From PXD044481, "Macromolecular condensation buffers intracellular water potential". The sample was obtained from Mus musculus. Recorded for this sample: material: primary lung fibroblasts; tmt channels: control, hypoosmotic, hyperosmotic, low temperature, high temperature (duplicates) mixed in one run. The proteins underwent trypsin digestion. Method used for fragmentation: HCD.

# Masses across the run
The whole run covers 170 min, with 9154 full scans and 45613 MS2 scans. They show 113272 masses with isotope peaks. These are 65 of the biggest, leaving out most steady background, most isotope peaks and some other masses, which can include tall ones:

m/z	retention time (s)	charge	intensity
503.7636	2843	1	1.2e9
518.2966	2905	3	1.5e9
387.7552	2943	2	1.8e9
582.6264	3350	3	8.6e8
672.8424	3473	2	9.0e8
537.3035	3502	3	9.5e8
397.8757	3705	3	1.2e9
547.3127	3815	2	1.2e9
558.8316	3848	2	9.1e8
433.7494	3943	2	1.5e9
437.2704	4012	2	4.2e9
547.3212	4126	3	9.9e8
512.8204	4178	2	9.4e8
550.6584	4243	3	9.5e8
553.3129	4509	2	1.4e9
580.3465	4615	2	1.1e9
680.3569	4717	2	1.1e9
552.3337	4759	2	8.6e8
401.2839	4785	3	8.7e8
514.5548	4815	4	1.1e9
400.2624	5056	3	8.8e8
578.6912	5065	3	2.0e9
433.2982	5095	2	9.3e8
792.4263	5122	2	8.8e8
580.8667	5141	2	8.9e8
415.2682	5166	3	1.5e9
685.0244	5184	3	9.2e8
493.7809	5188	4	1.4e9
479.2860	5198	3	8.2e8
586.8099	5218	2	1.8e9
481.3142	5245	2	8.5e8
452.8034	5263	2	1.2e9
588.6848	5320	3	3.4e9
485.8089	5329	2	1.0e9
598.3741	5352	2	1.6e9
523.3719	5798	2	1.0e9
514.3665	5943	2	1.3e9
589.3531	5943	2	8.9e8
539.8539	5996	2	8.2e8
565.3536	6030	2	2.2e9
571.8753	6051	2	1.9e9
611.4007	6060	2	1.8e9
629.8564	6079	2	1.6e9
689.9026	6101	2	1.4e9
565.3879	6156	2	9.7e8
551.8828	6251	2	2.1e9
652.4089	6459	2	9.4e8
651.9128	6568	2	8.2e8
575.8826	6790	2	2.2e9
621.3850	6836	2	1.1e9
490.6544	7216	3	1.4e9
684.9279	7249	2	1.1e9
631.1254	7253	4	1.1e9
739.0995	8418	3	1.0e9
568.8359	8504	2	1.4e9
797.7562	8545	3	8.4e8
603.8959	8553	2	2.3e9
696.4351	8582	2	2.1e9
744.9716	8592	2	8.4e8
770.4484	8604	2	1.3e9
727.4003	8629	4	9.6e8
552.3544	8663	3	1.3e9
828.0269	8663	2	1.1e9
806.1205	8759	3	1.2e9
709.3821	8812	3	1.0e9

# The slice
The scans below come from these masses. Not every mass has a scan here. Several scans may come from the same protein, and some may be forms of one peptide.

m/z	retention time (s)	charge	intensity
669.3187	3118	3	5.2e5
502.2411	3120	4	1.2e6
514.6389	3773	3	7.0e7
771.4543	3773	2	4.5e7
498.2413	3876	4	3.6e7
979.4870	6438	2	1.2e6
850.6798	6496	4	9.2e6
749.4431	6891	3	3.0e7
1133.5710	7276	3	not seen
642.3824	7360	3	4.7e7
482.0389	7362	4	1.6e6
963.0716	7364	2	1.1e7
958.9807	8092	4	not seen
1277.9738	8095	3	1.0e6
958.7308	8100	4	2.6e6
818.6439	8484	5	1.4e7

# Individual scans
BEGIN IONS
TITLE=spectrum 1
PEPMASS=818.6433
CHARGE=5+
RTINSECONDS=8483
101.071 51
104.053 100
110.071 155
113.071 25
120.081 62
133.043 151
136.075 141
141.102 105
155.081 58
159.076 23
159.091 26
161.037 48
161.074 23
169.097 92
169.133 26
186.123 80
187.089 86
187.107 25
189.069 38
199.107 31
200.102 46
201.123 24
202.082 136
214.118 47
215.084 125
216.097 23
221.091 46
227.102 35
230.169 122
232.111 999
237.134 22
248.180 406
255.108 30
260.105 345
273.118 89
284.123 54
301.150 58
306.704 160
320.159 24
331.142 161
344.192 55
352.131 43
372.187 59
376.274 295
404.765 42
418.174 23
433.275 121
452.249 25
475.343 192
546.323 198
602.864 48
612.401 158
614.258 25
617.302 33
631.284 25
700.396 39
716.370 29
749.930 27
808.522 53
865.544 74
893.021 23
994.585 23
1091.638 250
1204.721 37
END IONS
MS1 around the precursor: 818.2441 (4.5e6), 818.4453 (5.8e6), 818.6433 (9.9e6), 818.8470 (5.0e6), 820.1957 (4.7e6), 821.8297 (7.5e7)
Labelled peaks: y_1 at 376.274; y_2 at 475.343; y_3 at 612.401; y_3^2 at 306.704; y_5 at 808.522; y_5^2 at 404.765; y_6 at 865.544; y_6^2 at 433.275; y_7 at 994.585; y_8 at 1091.638; y_8^2 at 546.323; y_9 at 1204.721; y_9^2 at 602.864; y_15^2 at 893.021; int. ASN-18 at 255.108; int. GMA at 260.105; int. ASN at 273.118; int. PEG at 284.123; int. SNV at 301.150; int. VYG at 320.159; int. MAQ at 331.142; int. YGM at 352.131; int. VASN at 372.187; int. MAQS at 418.174; int. PEGPVH at 617.302; imm(Q) at 101.071; imm(M) at 104.053; imm(H) at 110.071; imm(C(cam)) at 133.043; imm(Y) at 136.075; whole tag at 230.169
Suggested sequence: (+229.16)-C(+57.02)VASNVYGMAQSVVNLSVHGPPTVSVLPEGPVHVK(+229.16) picked at isotope +2
ID confidence: 0.85
Source protein: Basement membrane-specific heparan sulfate proteoglycan core protein (Hspg2, E9PZ16)

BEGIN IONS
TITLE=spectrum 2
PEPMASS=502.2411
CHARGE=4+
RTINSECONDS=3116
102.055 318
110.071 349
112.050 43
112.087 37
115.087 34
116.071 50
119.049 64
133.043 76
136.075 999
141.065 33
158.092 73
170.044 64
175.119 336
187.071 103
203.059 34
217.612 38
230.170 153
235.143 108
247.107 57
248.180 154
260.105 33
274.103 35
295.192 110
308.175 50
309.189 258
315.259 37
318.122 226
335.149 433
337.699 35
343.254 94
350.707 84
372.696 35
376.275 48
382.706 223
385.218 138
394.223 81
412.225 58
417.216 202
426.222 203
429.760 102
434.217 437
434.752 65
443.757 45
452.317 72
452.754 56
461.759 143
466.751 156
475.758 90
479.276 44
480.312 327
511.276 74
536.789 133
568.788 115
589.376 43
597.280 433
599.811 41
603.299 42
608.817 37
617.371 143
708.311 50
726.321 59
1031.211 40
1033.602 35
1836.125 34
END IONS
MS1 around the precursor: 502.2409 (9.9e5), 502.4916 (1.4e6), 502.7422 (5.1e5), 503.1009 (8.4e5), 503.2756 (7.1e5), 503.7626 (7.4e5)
Labelled peaks: y_1 at 175.119; y_2 at 335.149; y_3 at 434.217; y_3^2 at 217.612; y_4 at 597.280; y_5 at 726.321; b_1 at 343.254; b_2 at 480.312; b_3 at 617.371; b_3^2 at 309.189; b_4^2 at 382.706; b_5^2 at 426.222; b_6^2 at 475.758; b_7^2 at 511.276; b_8^2 at 568.788; y_1-17 at 158.092; y_2-17 at 318.122; y_5-18 at 708.311; b_5-18^2 at 417.216; b_6-18^2 at 466.751; b_9-18^2 at 603.299; a_1 at 315.259; a_2 at 452.317; a_3 at 589.376; int. AD at 187.071; int. VC(+57.02) at 260.105; int. ADS at 274.103; imm(E) at 102.055; imm(H) at 110.071; imm(R-17) at 112.087; imm(C(cam)) at 133.043; imm(Y) at 136.075; whole tag at 230.170
Suggested sequence: (+229.16)-LHHM(+15.99)SVADSGEYVC(+57.02)R
ID confidence: 0.99
Source protein: Basement membrane-specific heparan sulfate proteoglycan core protein (Hspg2, E9PZ16)

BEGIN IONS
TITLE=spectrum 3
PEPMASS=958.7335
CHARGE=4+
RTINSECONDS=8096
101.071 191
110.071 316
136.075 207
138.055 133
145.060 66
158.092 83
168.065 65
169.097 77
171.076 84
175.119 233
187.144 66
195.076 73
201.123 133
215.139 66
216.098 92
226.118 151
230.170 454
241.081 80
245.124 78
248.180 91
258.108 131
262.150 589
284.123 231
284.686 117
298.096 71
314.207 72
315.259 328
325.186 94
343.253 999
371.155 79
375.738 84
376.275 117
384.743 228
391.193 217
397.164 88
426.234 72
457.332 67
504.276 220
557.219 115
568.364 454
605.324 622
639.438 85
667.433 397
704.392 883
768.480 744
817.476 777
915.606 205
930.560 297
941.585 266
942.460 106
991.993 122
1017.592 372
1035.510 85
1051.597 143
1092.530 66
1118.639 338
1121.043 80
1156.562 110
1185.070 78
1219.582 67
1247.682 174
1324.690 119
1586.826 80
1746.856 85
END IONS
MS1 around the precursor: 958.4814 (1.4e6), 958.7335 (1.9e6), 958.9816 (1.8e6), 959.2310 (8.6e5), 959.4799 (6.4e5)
Labelled peaks: y_1 at 175.119; y_2 at 262.150; y_3 at 391.193; y_4 at 504.276; y_5 at 605.324; y_6 at 704.392; y_7 at 817.476; y_8 at 930.560; y_9 at 1017.592; y_10 at 1118.639; y_11 at 1247.682; b_1 at 343.253; b_3 at 568.364; b_4 at 667.433; b_5 at 768.480; b_8 at 1051.597; b_11 at 1324.690; b_13 at 1586.826; b_14 at 1746.856; b_15^2 at 942.460; b_16^2 at 991.993; b_17^2 at 1035.510; b_18^2 at 1092.530; b_19^2 at 1121.043; b_20^2 at 1156.562; b_21^2 at 1185.070; y_1-17 at 158.092; y_2-17 at 245.124; b_22-18^2 at 1219.582; a_1 at 315.259; a_4 at 639.438; int. SG at 145.060; int. PA at 169.097; int. TI-28 at 187.144; int. VT at 201.123; int. TI at 215.139; int. SQ at 216.098; int. PQ at 226.118; int. QE at 258.108; int. PAD at 284.123; int. C(+57.02)H at 298.096; int. SLI at 314.207; int. PQV at 325.186; int. PADS at 371.155; int. VC(+57.02)H at 397.164; int. PQVT at 426.234; int. PADSGE at 557.219; imm(Q) at 101.071; imm(H) at 110.071; imm(Y) at 136.075; whole tag at 230.170
Suggested sequence: (+229.16)-IPQVTPADSGEYVC(+57.02)HVSNGAGSQETSLIVTIESR picked at isotope +1
ID confidence: 0.98
Source protein: Basement membrane-specific heparan sulfate proteoglycan core protein (Hspg2, E9PZ16)

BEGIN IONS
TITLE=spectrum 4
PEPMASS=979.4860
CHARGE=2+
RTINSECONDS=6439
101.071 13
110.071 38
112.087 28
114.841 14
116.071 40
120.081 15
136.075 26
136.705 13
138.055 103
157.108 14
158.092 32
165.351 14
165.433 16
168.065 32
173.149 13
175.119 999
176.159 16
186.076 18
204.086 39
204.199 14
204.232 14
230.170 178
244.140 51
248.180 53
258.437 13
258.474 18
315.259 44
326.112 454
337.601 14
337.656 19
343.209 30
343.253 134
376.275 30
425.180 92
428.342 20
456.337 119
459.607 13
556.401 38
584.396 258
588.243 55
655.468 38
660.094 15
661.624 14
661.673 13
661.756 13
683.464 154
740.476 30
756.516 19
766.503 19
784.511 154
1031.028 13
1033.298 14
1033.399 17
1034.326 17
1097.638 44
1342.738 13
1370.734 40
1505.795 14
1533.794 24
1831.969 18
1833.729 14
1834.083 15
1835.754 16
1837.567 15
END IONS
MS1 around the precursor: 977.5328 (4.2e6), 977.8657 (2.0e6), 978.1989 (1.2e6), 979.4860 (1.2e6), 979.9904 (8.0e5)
Labelled peaks: y_1 at 175.119; y_2 at 326.112; y_3 at 425.180; y_4 at 588.243; b_1 at 343.253; b_2 at 456.337; b_3 at 584.396; b_4 at 683.464; b_5 at 784.511; b_8 at 1097.638; b_11 at 1370.734; b_12 at 1533.794; y_1-18 at 157.108; y_1-17 at 158.092; b_5-18 at 766.503; a_1 at 315.259; a_2 at 428.342; a_3 at 556.401; a_4 at 655.468; a_5 at 756.516; a_11 at 1342.738; a_12 at 1505.795; imm(Q) at 101.071; imm(R-17) at 112.087; imm(Y) at 136.075; whole tag at 230.170
Suggested sequence: (+229.16)-LLQVTPTDSGEYVC(+47.98)R
ID confidence: 0.90
Source protein: Basement membrane-specific heparan sulfate proteoglycan core protein (Hspg2, E9PZ16)

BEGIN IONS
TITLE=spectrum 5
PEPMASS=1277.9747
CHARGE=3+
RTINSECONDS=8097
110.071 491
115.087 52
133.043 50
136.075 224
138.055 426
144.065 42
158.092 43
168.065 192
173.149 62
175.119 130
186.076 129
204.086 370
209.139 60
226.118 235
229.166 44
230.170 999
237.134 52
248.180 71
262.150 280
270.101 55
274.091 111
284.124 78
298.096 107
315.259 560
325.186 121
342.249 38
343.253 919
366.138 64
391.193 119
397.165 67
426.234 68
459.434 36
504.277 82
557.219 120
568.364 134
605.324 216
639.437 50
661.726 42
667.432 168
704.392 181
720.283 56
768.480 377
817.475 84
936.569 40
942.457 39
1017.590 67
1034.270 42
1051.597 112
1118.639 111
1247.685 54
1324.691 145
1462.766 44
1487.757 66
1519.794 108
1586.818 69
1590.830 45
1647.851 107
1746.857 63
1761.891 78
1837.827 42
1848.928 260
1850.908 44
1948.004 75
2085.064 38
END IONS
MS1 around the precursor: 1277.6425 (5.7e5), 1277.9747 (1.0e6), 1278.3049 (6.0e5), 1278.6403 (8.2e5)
Labelled peaks: y_1 at 175.119; y_2 at 262.150; y_3 at 391.193; y_4 at 504.277; y_5 at 605.324; y_6 at 704.392; y_7 at 817.475; y_9 at 1017.590; y_10 at 1118.639; y_11 at 1247.685; y_13 at 1462.766; y_14 at 1519.794; y_15 at 1590.830; y_16 at 1647.851; y_17 at 1761.891; y_18 at 1848.928; y_19 at 1948.004; y_20 at 2085.064; b_1 at 343.253; b_3 at 568.364; b_4 at 667.432; b_5 at 768.480; b_7 at 936.569; b_8 at 1051.597; b_11 at 1324.691; b_12 at 1487.757; b_13 at 1586.818; b_14 at 1746.857; b_15^2 at 942.457; y_1-17 at 158.092; a_1 at 315.259; a_4 at 639.437; int. HV-28 at 209.139; int. PQ at 226.118; int. HV at 237.134; int. C(+57.02)H-28 at 270.101; int. PAD at 284.124; int. C(+57.02)H at 298.096; int. PQV at 325.186; int. VC(+57.02)H at 397.165; int. PQVT at 426.234; int. PADSGE at 557.219; imm(H) at 110.071; imm(C(cam)) at 133.043; imm(Y) at 136.075; whole tag at 230.170
Suggested sequence: (+229.16)-IPQVTPADSGEYVC(+57.02)HVSNGAGSQETSLIVTIESR picked at isotope +1
ID confidence: 0.99
Source protein: Basement membrane-specific heparan sulfate proteoglycan core protein (Hspg2, E9PZ16)

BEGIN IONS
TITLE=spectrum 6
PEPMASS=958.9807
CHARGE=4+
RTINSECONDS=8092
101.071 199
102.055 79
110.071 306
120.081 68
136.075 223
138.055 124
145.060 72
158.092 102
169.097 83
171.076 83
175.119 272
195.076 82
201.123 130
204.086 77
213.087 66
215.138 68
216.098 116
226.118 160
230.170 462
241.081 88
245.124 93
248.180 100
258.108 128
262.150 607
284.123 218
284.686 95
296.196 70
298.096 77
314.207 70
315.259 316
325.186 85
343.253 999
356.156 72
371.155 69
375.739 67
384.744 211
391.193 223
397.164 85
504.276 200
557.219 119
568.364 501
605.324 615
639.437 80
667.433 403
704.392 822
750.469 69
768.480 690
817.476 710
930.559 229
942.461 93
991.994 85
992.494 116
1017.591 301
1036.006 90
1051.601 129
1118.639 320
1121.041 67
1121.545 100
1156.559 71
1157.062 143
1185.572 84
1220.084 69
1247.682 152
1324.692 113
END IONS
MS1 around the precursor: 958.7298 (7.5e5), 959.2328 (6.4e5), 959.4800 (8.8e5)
Labelled peaks: y_1 at 175.119; y_2 at 262.150; y_3 at 391.193; y_4 at 504.276; y_5 at 605.324; y_6 at 704.392; y_7 at 817.476; y_8 at 930.559; y_9 at 1017.591; y_10 at 1118.639; y_11 at 1247.682; b_1 at 343.253; b_3 at 568.364; b_4 at 667.433; b_5 at 768.480; b_8 at 1051.601; b_11 at 1324.692; b_15^2 at 942.461; b_16^2 at 991.994; b_19^2 at 1121.041; b_20^2 at 1156.559; y_1-17 at 158.092; y_2-17 at 245.124; b_5-18 at 750.469; b_22-17^2 at 1220.084; a_1 at 315.259; a_4 at 639.437; int. SG at 145.060; int. PA at 169.097; int. VT at 201.123; int. TI at 215.138; int. SQ at 216.098; int. PQ at 226.118; int. QE at 258.108; int. PAD at 284.123; int. SLI-18 at 296.196; int. C(+57.02)H at 298.096; int. SLI at 314.207; int. PQV at 325.186; int. PADS at 371.155; int. VC(+57.02)H at 397.164; int. PADSGE at 557.219; imm(Q) at 101.071; imm(E) at 102.055; imm(H) at 110.071; imm(Y) at 136.075; whole tag at 230.170; b_16^2 isotope at 992.494; b_19^2 isotope at 1121.545; b_20^2 isotope at 1157.062
Suggested sequence: (+229.16)-IPQVTPADSGEYVC(+57.02)HVSNGAGSQETSLIVTIESR picked at isotope +2
ID confidence: 0.85
Also possible: (+229.16)-IPQVTPADSGEYVC(+57.02)HVSN(+0.98)GAGSQETSLIVTIESR picked at isotope +1 [0.10]
The extra dalton could be deamidation or an isotope peak.
Source protein: Basement membrane-specific heparan sulfate proteoglycan core protein (Hspg2, E9PZ16)

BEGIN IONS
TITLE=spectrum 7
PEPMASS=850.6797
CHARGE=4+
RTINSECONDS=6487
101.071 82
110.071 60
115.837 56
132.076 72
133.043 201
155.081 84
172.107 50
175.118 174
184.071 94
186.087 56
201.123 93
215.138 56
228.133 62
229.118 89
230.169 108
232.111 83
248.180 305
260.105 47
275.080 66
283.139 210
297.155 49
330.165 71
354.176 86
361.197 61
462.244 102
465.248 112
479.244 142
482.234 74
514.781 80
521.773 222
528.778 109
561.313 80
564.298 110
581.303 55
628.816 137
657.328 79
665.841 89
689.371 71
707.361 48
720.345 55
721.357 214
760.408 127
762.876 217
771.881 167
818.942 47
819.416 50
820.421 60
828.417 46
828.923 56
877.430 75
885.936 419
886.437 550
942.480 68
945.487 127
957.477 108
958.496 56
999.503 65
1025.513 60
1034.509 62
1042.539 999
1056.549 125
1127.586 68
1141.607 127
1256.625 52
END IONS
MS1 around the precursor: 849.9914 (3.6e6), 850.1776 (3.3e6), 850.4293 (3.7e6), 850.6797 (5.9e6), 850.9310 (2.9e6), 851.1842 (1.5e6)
Labelled peaks: y_1 at 175.118; y_2 at 361.197; y_3 at 462.244; y_4 at 561.313; y_5 at 689.371; y_6 at 760.408; y_8 at 945.487; y_9 at 1042.539; y_9^2 at 521.773; y_10 at 1141.607; b_6 at 820.421; b_7 at 957.477; b_7^2 at 479.244; b_8 at 1056.549; b_8^2 at 528.778; b_9 at 1127.586; b_9^2 at 564.298; b_10 at 1256.625; b_10^2 at 628.816; b_11^2 at 657.328; b_12^2 at 721.357; b_13^2 at 771.881; b_14^2 at 828.417; b_15^2 at 885.936; b_16^2 at 942.480; b_17^2 at 999.503; y_9-17 at 1025.513; y_18-17^2 at 1034.509; b_13-18^2 at 762.876; b_14-18^2 at 819.416; b_15-17^2 at 877.430; int. PG at 155.081; int. GQ at 186.087; int. VT at 201.123; int. TL at 215.138; int. LN at 228.133; int. LD at 229.118; int. C(+57.02)V-28 at 232.111; int. C(+57.02)V at 260.105; int. NC(+57.02) at 275.080; int. PGQ at 283.139; int. TLD at 330.165; int. PGQA at 354.176; int. PGQAQ at 482.234; int. PGQAQV at 581.303; imm(Q) at 101.071; imm(H) at 110.071; imm(C(cam)) at 133.043; whole tag at 230.169; b_14^2 isotope at 828.923; b_15^2 isotope at 886.437
Suggested sequence: (+229.16)-IESSSSHVAEGQTLDLNC(+57.02)VVPGQAQVTWR picked at isotope +2
ID confidence: 0.98
Source protein: Basement membrane-specific heparan sulfate proteoglycan core protein (Hspg2, E9PZ16)

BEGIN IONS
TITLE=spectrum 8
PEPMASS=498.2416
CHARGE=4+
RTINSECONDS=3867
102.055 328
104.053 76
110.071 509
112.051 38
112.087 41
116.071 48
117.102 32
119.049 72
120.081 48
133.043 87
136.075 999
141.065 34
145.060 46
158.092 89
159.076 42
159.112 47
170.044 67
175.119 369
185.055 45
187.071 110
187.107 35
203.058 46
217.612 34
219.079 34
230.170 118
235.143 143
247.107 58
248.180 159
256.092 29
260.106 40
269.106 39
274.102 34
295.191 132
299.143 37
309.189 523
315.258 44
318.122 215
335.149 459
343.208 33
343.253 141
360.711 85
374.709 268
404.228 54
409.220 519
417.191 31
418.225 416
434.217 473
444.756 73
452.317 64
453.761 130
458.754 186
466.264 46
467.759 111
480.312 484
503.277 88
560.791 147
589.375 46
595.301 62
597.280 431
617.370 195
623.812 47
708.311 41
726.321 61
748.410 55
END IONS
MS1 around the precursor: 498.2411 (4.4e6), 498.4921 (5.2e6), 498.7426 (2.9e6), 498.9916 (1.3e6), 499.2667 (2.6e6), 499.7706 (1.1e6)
Relative to scan 2, the neutral mass is about 16.00 Da lighter. The peaks in common include that scan's b_3, b_3^2, y_1, y_2, y_3, y_3^2, y_4 and y_5. Moved by the same mass, divided by the ion's charge: that scan's b_4^2 to 374.709, b_5^2 to 418.225, b_6^2 to 467.759, b_7^2 to 503.277, b_8^2 to 560.791.
Labelled peaks: y_1 at 175.119; y_2 at 335.149; y_3 at 434.217; y_3^2 at 217.612; y_4 at 597.280; y_4^2 at 299.143; y_5 at 726.321; b_1 at 343.253; b_2 at 480.312; b_3 at 617.370; b_3^2 at 309.189; b_4 at 748.410; b_4^2 at 374.709; b_5^2 at 418.225; b_6^2 at 467.759; b_7^2 at 503.277; b_8^2 at 560.791; y_1-17 at 158.092; y_2-17 at 318.122; y_3-17 at 417.191; y_5-18 at 708.311; b_5-18^2 at 409.220; b_6-18^2 at 458.754; b_9-18^2 at 595.301; b_10-18^2 at 623.812; a_1 at 315.258; a_2 at 452.317; a_3 at 589.375; int. SG at 145.060; int. AD-28 at 159.076; int. SV-28 at 159.112; int. AD at 187.071; int. SV at 187.107; int. MS at 219.079; int. ADS-18 at 256.092; int. VC(+57.02) at 260.106; int. HM at 269.106; int. ADS at 274.102; imm(E) at 102.055; imm(M) at 104.053; imm(H) at 110.071; imm(R-17) at 112.087; imm(C(cam)) at 133.043; imm(Y) at 136.075; whole tag at 230.170
Suggested sequence: (+229.16)-LHHMSVADSGEYVC(+57.02)R
ID confidence: 0.99
Source protein: Basement membrane-specific heparan sulfate proteoglycan core protein (Hspg2, E9PZ16)

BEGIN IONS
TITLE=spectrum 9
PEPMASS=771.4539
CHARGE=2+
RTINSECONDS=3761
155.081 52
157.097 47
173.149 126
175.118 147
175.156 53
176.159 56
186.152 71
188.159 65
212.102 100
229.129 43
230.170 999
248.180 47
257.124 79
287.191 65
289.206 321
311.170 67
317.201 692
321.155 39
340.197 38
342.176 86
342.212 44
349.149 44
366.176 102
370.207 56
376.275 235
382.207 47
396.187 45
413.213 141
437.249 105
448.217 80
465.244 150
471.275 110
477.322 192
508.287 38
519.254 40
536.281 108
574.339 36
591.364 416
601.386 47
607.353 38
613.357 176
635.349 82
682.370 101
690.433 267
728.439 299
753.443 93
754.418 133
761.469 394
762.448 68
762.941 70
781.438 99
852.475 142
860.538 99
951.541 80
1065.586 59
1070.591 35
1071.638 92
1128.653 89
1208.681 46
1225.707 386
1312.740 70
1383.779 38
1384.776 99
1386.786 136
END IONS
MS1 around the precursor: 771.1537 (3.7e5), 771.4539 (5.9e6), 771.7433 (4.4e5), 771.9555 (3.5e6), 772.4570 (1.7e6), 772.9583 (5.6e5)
Labelled peaks: y_1 at 376.275; y_2 at 477.322; y_3 at 591.364; y_4 at 690.433; y_5 at 761.469; y_6 at 860.538; y_8 at 1071.638; y_9 at 1128.653; y_10 at 1225.707; y_10^2 at 613.357; b_1 at 317.201; b_3 at 471.275; b_5 at 682.370; b_6 at 781.438; b_7 at 852.475; b_8 at 951.541; b_9 at 1065.586; y_3-17 at 574.339; y_10-17 at 1208.681; a_1 at 289.206; a_6 at 753.443; p-18^2 at 762.448; p-17^2 at 762.941; int. PG at 155.081; int. PN at 212.102; int. PNV at 311.170; int. PGPN at 366.176; int. PNVA at 382.207; int. PGPNV at 465.244; int. PGPNVA at 536.281; whole tag at 230.170
Suggested sequence: (+229.16)-SPGPNVAVNTK(+229.16)
ID confidence: 0.99
Source protein: Basement membrane-specific heparan sulfate proteoglycan core protein (Hspg2, E9PZ16)

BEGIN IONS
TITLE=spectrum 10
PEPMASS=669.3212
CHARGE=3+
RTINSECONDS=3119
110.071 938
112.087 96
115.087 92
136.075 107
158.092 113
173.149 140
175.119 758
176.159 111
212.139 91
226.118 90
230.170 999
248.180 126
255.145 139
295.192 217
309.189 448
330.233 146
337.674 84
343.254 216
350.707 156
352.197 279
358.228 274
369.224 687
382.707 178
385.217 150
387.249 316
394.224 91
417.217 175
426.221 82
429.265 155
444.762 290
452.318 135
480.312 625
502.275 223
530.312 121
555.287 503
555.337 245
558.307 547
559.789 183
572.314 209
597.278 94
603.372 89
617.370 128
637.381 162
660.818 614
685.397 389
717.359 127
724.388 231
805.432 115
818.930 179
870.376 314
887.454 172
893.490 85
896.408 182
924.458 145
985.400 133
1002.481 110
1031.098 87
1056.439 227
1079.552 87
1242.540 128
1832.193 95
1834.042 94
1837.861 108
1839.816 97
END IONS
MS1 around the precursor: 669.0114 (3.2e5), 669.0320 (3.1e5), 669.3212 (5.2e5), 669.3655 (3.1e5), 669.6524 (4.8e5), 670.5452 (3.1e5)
Same neutral mass as scan 2, at another charge and at about the same time. Shared peaks include scan 2's b_1, b_2, b_3, b_3^2, b_4^2, b_5^2, y_1 and y_4.
Labelled peaks: y_1 at 175.119; y_4 at 597.278; y_7 at 870.376; y_8 at 985.400; y_9 at 1056.439; y_11 at 1242.540; b_1 at 343.254; b_2 at 480.312; b_3 at 617.370; b_3^2 at 309.189; b_4^2 at 382.707; b_5^2 at 426.221; y_1-17 at 158.092; b_5-18^2 at 417.217; b_7-18^2 at 502.275; a_2 at 452.318; imm(H) at 110.071; imm(R-17) at 112.087; imm(Y) at 136.075; whole tag at 230.170
Suggested sequence: (+229.16)-LHHM(+15.99)SVADSGEYVC(+57.02)R
ID confidence: 0.90
Source protein: Basement membrane-specific heparan sulfate proteoglycan core protein (Hspg2, E9PZ16)
Likely interfering peptide: (+229.16)-QAEPPK(+229.16)PEDGEPPR (3+), giving y_3 at 369.224; b_2 at 429.265; y_5 at 555.287; b_3 at 558.307; y_8 at 896.408

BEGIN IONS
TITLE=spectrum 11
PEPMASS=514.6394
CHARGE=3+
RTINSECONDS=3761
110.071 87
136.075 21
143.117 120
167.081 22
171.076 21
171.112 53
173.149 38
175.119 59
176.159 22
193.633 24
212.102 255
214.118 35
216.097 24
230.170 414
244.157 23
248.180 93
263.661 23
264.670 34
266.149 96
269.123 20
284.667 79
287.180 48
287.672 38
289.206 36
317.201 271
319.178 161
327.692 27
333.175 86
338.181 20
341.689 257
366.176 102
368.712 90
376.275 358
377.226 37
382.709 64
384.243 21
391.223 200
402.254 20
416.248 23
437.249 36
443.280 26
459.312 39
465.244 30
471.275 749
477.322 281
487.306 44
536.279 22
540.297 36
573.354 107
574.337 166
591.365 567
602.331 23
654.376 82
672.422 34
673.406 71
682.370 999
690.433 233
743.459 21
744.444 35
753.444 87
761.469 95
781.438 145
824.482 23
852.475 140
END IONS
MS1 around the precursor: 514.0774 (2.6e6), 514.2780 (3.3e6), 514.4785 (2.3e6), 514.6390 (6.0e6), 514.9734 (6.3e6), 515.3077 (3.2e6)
The same neutral mass as scan 9, in a different charge state and at about the same time. The peaks in common include scan 9's b_5, b_6, b_7, y_1, y_2, y_3, y_4 and y_5.
Labelled peaks: y_1 at 376.275; y_2 at 477.322; y_3 at 591.365; y_4 at 690.433; y_5 at 761.469; b_1 at 317.201; b_3 at 471.275; b_5 at 682.370; b_6 at 781.438; b_7 at 852.475; y_2-18 at 459.312; y_3-18 at 573.354; y_3-17 at 574.337; y_3-18^2 at 287.180; y_3-17^2 at 287.672; y_4-18 at 672.422; y_4-17 at 673.406; y_5-18 at 743.459; y_5-17 at 744.444; a_1 at 289.206; a_3 at 443.280; a_5 at 654.376; a_6 at 753.444; a_7 at 824.482; int. VA-28 at 143.117; int. VA at 171.112; int. PN at 212.102; int. NV at 214.118; int. NT at 216.097; int. GPN at 269.123; int. PGPN at 366.176; int. PGPNV at 465.244; int. PGPNVA at 536.279; whole tag at 230.170
Suggested sequence: (+229.16)-SPGPNVAVNTK(+229.16)
ID confidence: 0.99
Source protein: Basement membrane-specific heparan sulfate proteoglycan core protein (Hspg2, E9PZ16)

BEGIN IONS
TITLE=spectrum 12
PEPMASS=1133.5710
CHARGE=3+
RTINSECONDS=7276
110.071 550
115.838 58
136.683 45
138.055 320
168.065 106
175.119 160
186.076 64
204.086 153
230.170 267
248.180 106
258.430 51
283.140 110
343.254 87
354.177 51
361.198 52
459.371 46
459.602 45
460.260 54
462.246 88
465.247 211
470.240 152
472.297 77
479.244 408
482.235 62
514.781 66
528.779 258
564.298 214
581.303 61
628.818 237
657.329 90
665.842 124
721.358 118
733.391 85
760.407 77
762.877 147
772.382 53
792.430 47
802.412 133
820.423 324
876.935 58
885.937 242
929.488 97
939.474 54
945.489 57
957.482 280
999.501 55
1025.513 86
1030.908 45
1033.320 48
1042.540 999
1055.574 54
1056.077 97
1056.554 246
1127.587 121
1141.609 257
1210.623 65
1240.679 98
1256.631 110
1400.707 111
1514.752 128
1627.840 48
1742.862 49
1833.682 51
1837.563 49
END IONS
Labelled peaks: y_1 at 175.119; y_2 at 361.198; y_3 at 462.246; y_6 at 760.407; y_8 at 945.489; y_9 at 1042.540; y_10 at 1141.609; y_11 at 1240.679; y_12 at 1400.707; y_13 at 1514.752; y_14 at 1627.840; y_15 at 1742.862; b_1 at 343.254; b_2 at 472.297; b_5 at 733.391; b_6 at 820.423; b_7 at 957.482; b_7^2 at 479.244; b_8 at 1056.554; b_8^2 at 528.779; b_9 at 1127.587; b_9^2 at 564.298; b_10 at 1256.631; b_10^2 at 628.818; b_11^2 at 657.329; b_12^2 at 721.358; b_15^2 at 885.937; b_17^2 at 999.501; y_9-17 at 1025.513; b_6-18 at 802.412; b_7-18 at 939.474; b_7-18^2 at 470.240; b_13-18^2 at 762.877; b_15-18^2 at 876.935; a_6 at 792.430; a_7 at 929.488; int. PGQ at 283.140; int. PGQA at 354.177; int. PGQAQ at 482.235; int. PGQAQV at 581.303; imm(H) at 110.071; whole tag at 230.170
Suggested sequence: (+229.16)-IESSSSHVAEGQTLDLNC(+57.02)VVPGQAQVTWR picked at isotope +1
ID confidence: 0.99
Source protein: Basement membrane-specific heparan sulfate proteoglycan core protein (Hspg2, E9PZ16)

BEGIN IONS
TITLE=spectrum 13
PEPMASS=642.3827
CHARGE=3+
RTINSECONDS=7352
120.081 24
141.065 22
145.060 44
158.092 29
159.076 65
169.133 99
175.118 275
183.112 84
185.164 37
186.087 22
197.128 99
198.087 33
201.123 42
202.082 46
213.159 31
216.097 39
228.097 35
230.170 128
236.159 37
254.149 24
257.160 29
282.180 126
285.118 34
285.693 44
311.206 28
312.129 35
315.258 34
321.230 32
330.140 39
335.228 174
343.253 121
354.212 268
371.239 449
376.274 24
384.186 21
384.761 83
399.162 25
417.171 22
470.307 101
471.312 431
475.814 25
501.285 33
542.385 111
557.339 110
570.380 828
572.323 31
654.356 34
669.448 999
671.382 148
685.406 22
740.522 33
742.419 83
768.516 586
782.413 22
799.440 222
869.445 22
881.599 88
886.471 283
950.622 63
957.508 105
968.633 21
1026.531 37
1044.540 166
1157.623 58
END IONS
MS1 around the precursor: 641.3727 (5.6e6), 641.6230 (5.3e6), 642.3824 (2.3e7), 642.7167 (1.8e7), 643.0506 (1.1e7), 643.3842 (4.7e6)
Labelled peaks: y_1 at 175.118; y_3 at 371.239; y_4 at 470.307; y_5 at 557.339; y_6 at 671.382; y_7 at 742.419; y_8 at 799.440; y_9 at 886.471; y_10 at 957.508; y_11 at 1044.540; y_12 at 1157.623; b_1 at 343.253; b_2 at 471.312; b_3 at 570.380; b_4 at 669.448; b_5 at 768.516; b_6 at 881.599; b_7 at 968.633; y_1-17 at 158.092; y_2-17 at 257.160; y_3-17 at 354.212; y_6-17 at 654.356; y_8-17 at 782.413; y_9-17 at 869.445; y_11-18 at 1026.531; b_7-18 at 950.622; a_1 at 315.258; a_3 at 542.385; a_5 at 740.522; int. SA-18 at 141.065; int. SG at 145.060; int. SA at 159.076; int. VP-28 at 169.133; int. LS-18 at 183.112; int. VL-28 at 185.164; int. AN at 186.087; int. VP at 197.128; int. ASG-18 at 198.087; int. LS at 201.123; int. NS at 202.082; int. VL at 213.159; int. ASG at 216.097; int. SGAN at 330.140; whole tag at 230.170
Suggested sequence: (+229.16)-IQVVVLSASGANSVPVR
ID confidence: 0.99
Source protein: Basement membrane-specific heparan sulfate proteoglycan core protein (Hspg2, E9PZ16)

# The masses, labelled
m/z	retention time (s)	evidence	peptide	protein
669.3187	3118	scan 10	(+229.16)-LHHM(+15.99)SVADSGEYVC(+57.02)R	Hspg2
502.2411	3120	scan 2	(+229.16)-LHHM(+15.99)SVADSGEYVC(+57.02)R	Hspg2
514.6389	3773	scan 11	(+229.16)-SPGPNVAVNTK(+229.16)	Hspg2
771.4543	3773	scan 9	(+229.16)-SPGPNVAVNTK(+229.16)	Hspg2
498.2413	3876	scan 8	(+229.16)-LHHMSVADSGEYVC(+57.02)R	Hspg2
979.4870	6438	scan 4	(+229.16)-LLQVTPTDSGEYVC(+47.98)R	Hspg2
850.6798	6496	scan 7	(+229.16)-IESSSSHVAEGQTLDLNC(+57.02)VVPGQAQVTWR picked at isotope +2	Hspg2
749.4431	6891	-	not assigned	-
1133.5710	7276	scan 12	(+229.16)-IESSSSHVAEGQTLDLNC(+57.02)VVPGQAQVTWR picked at isotope +1	Hspg2
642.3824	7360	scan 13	(+229.16)-IQVVVLSASGANSVPVR	Hspg2
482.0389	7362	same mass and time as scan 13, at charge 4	(+229.16)-IQVVVLSASGANSVPVR	Hspg2
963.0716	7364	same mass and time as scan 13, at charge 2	(+229.16)-IQVVVLSASGANSVPVR	Hspg2
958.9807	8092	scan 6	(+229.16)-IPQVTPADSGEYVC(+57.02)HVSNGAGSQETSLIVTIESR picked at isotope +2	Hspg2
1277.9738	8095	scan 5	(+229.16)-IPQVTPADSGEYVC(+57.02)HVSNGAGSQETSLIVTIESR picked at isotope +1	Hspg2
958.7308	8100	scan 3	(+229.16)-IPQVTPADSGEYVC(+57.02)HVSNGAGSQETSLIVTIESR picked at isotope +1	Hspg2
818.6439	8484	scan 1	(+229.16)-C(+57.02)VASNVYGMAQSVVNLSVHGPPTVSVLPEGPVHVK(+229.16) picked at isotope +2	Hspg2

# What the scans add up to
- Scans 1, 2, 3, 4, 5, 6, 7, 8, 9, 10, 11, 12 and 13: 7 peptides of Basement membrane-specific heparan sulfate proteoglycan core protein (Hspg2, E9PZ16). These scans cover residues 2037-2053, 2155-2183, 2488-2502, 2585-2618, 2681-2695, 3088-3122 and 4311-4321 of its 4383 residues.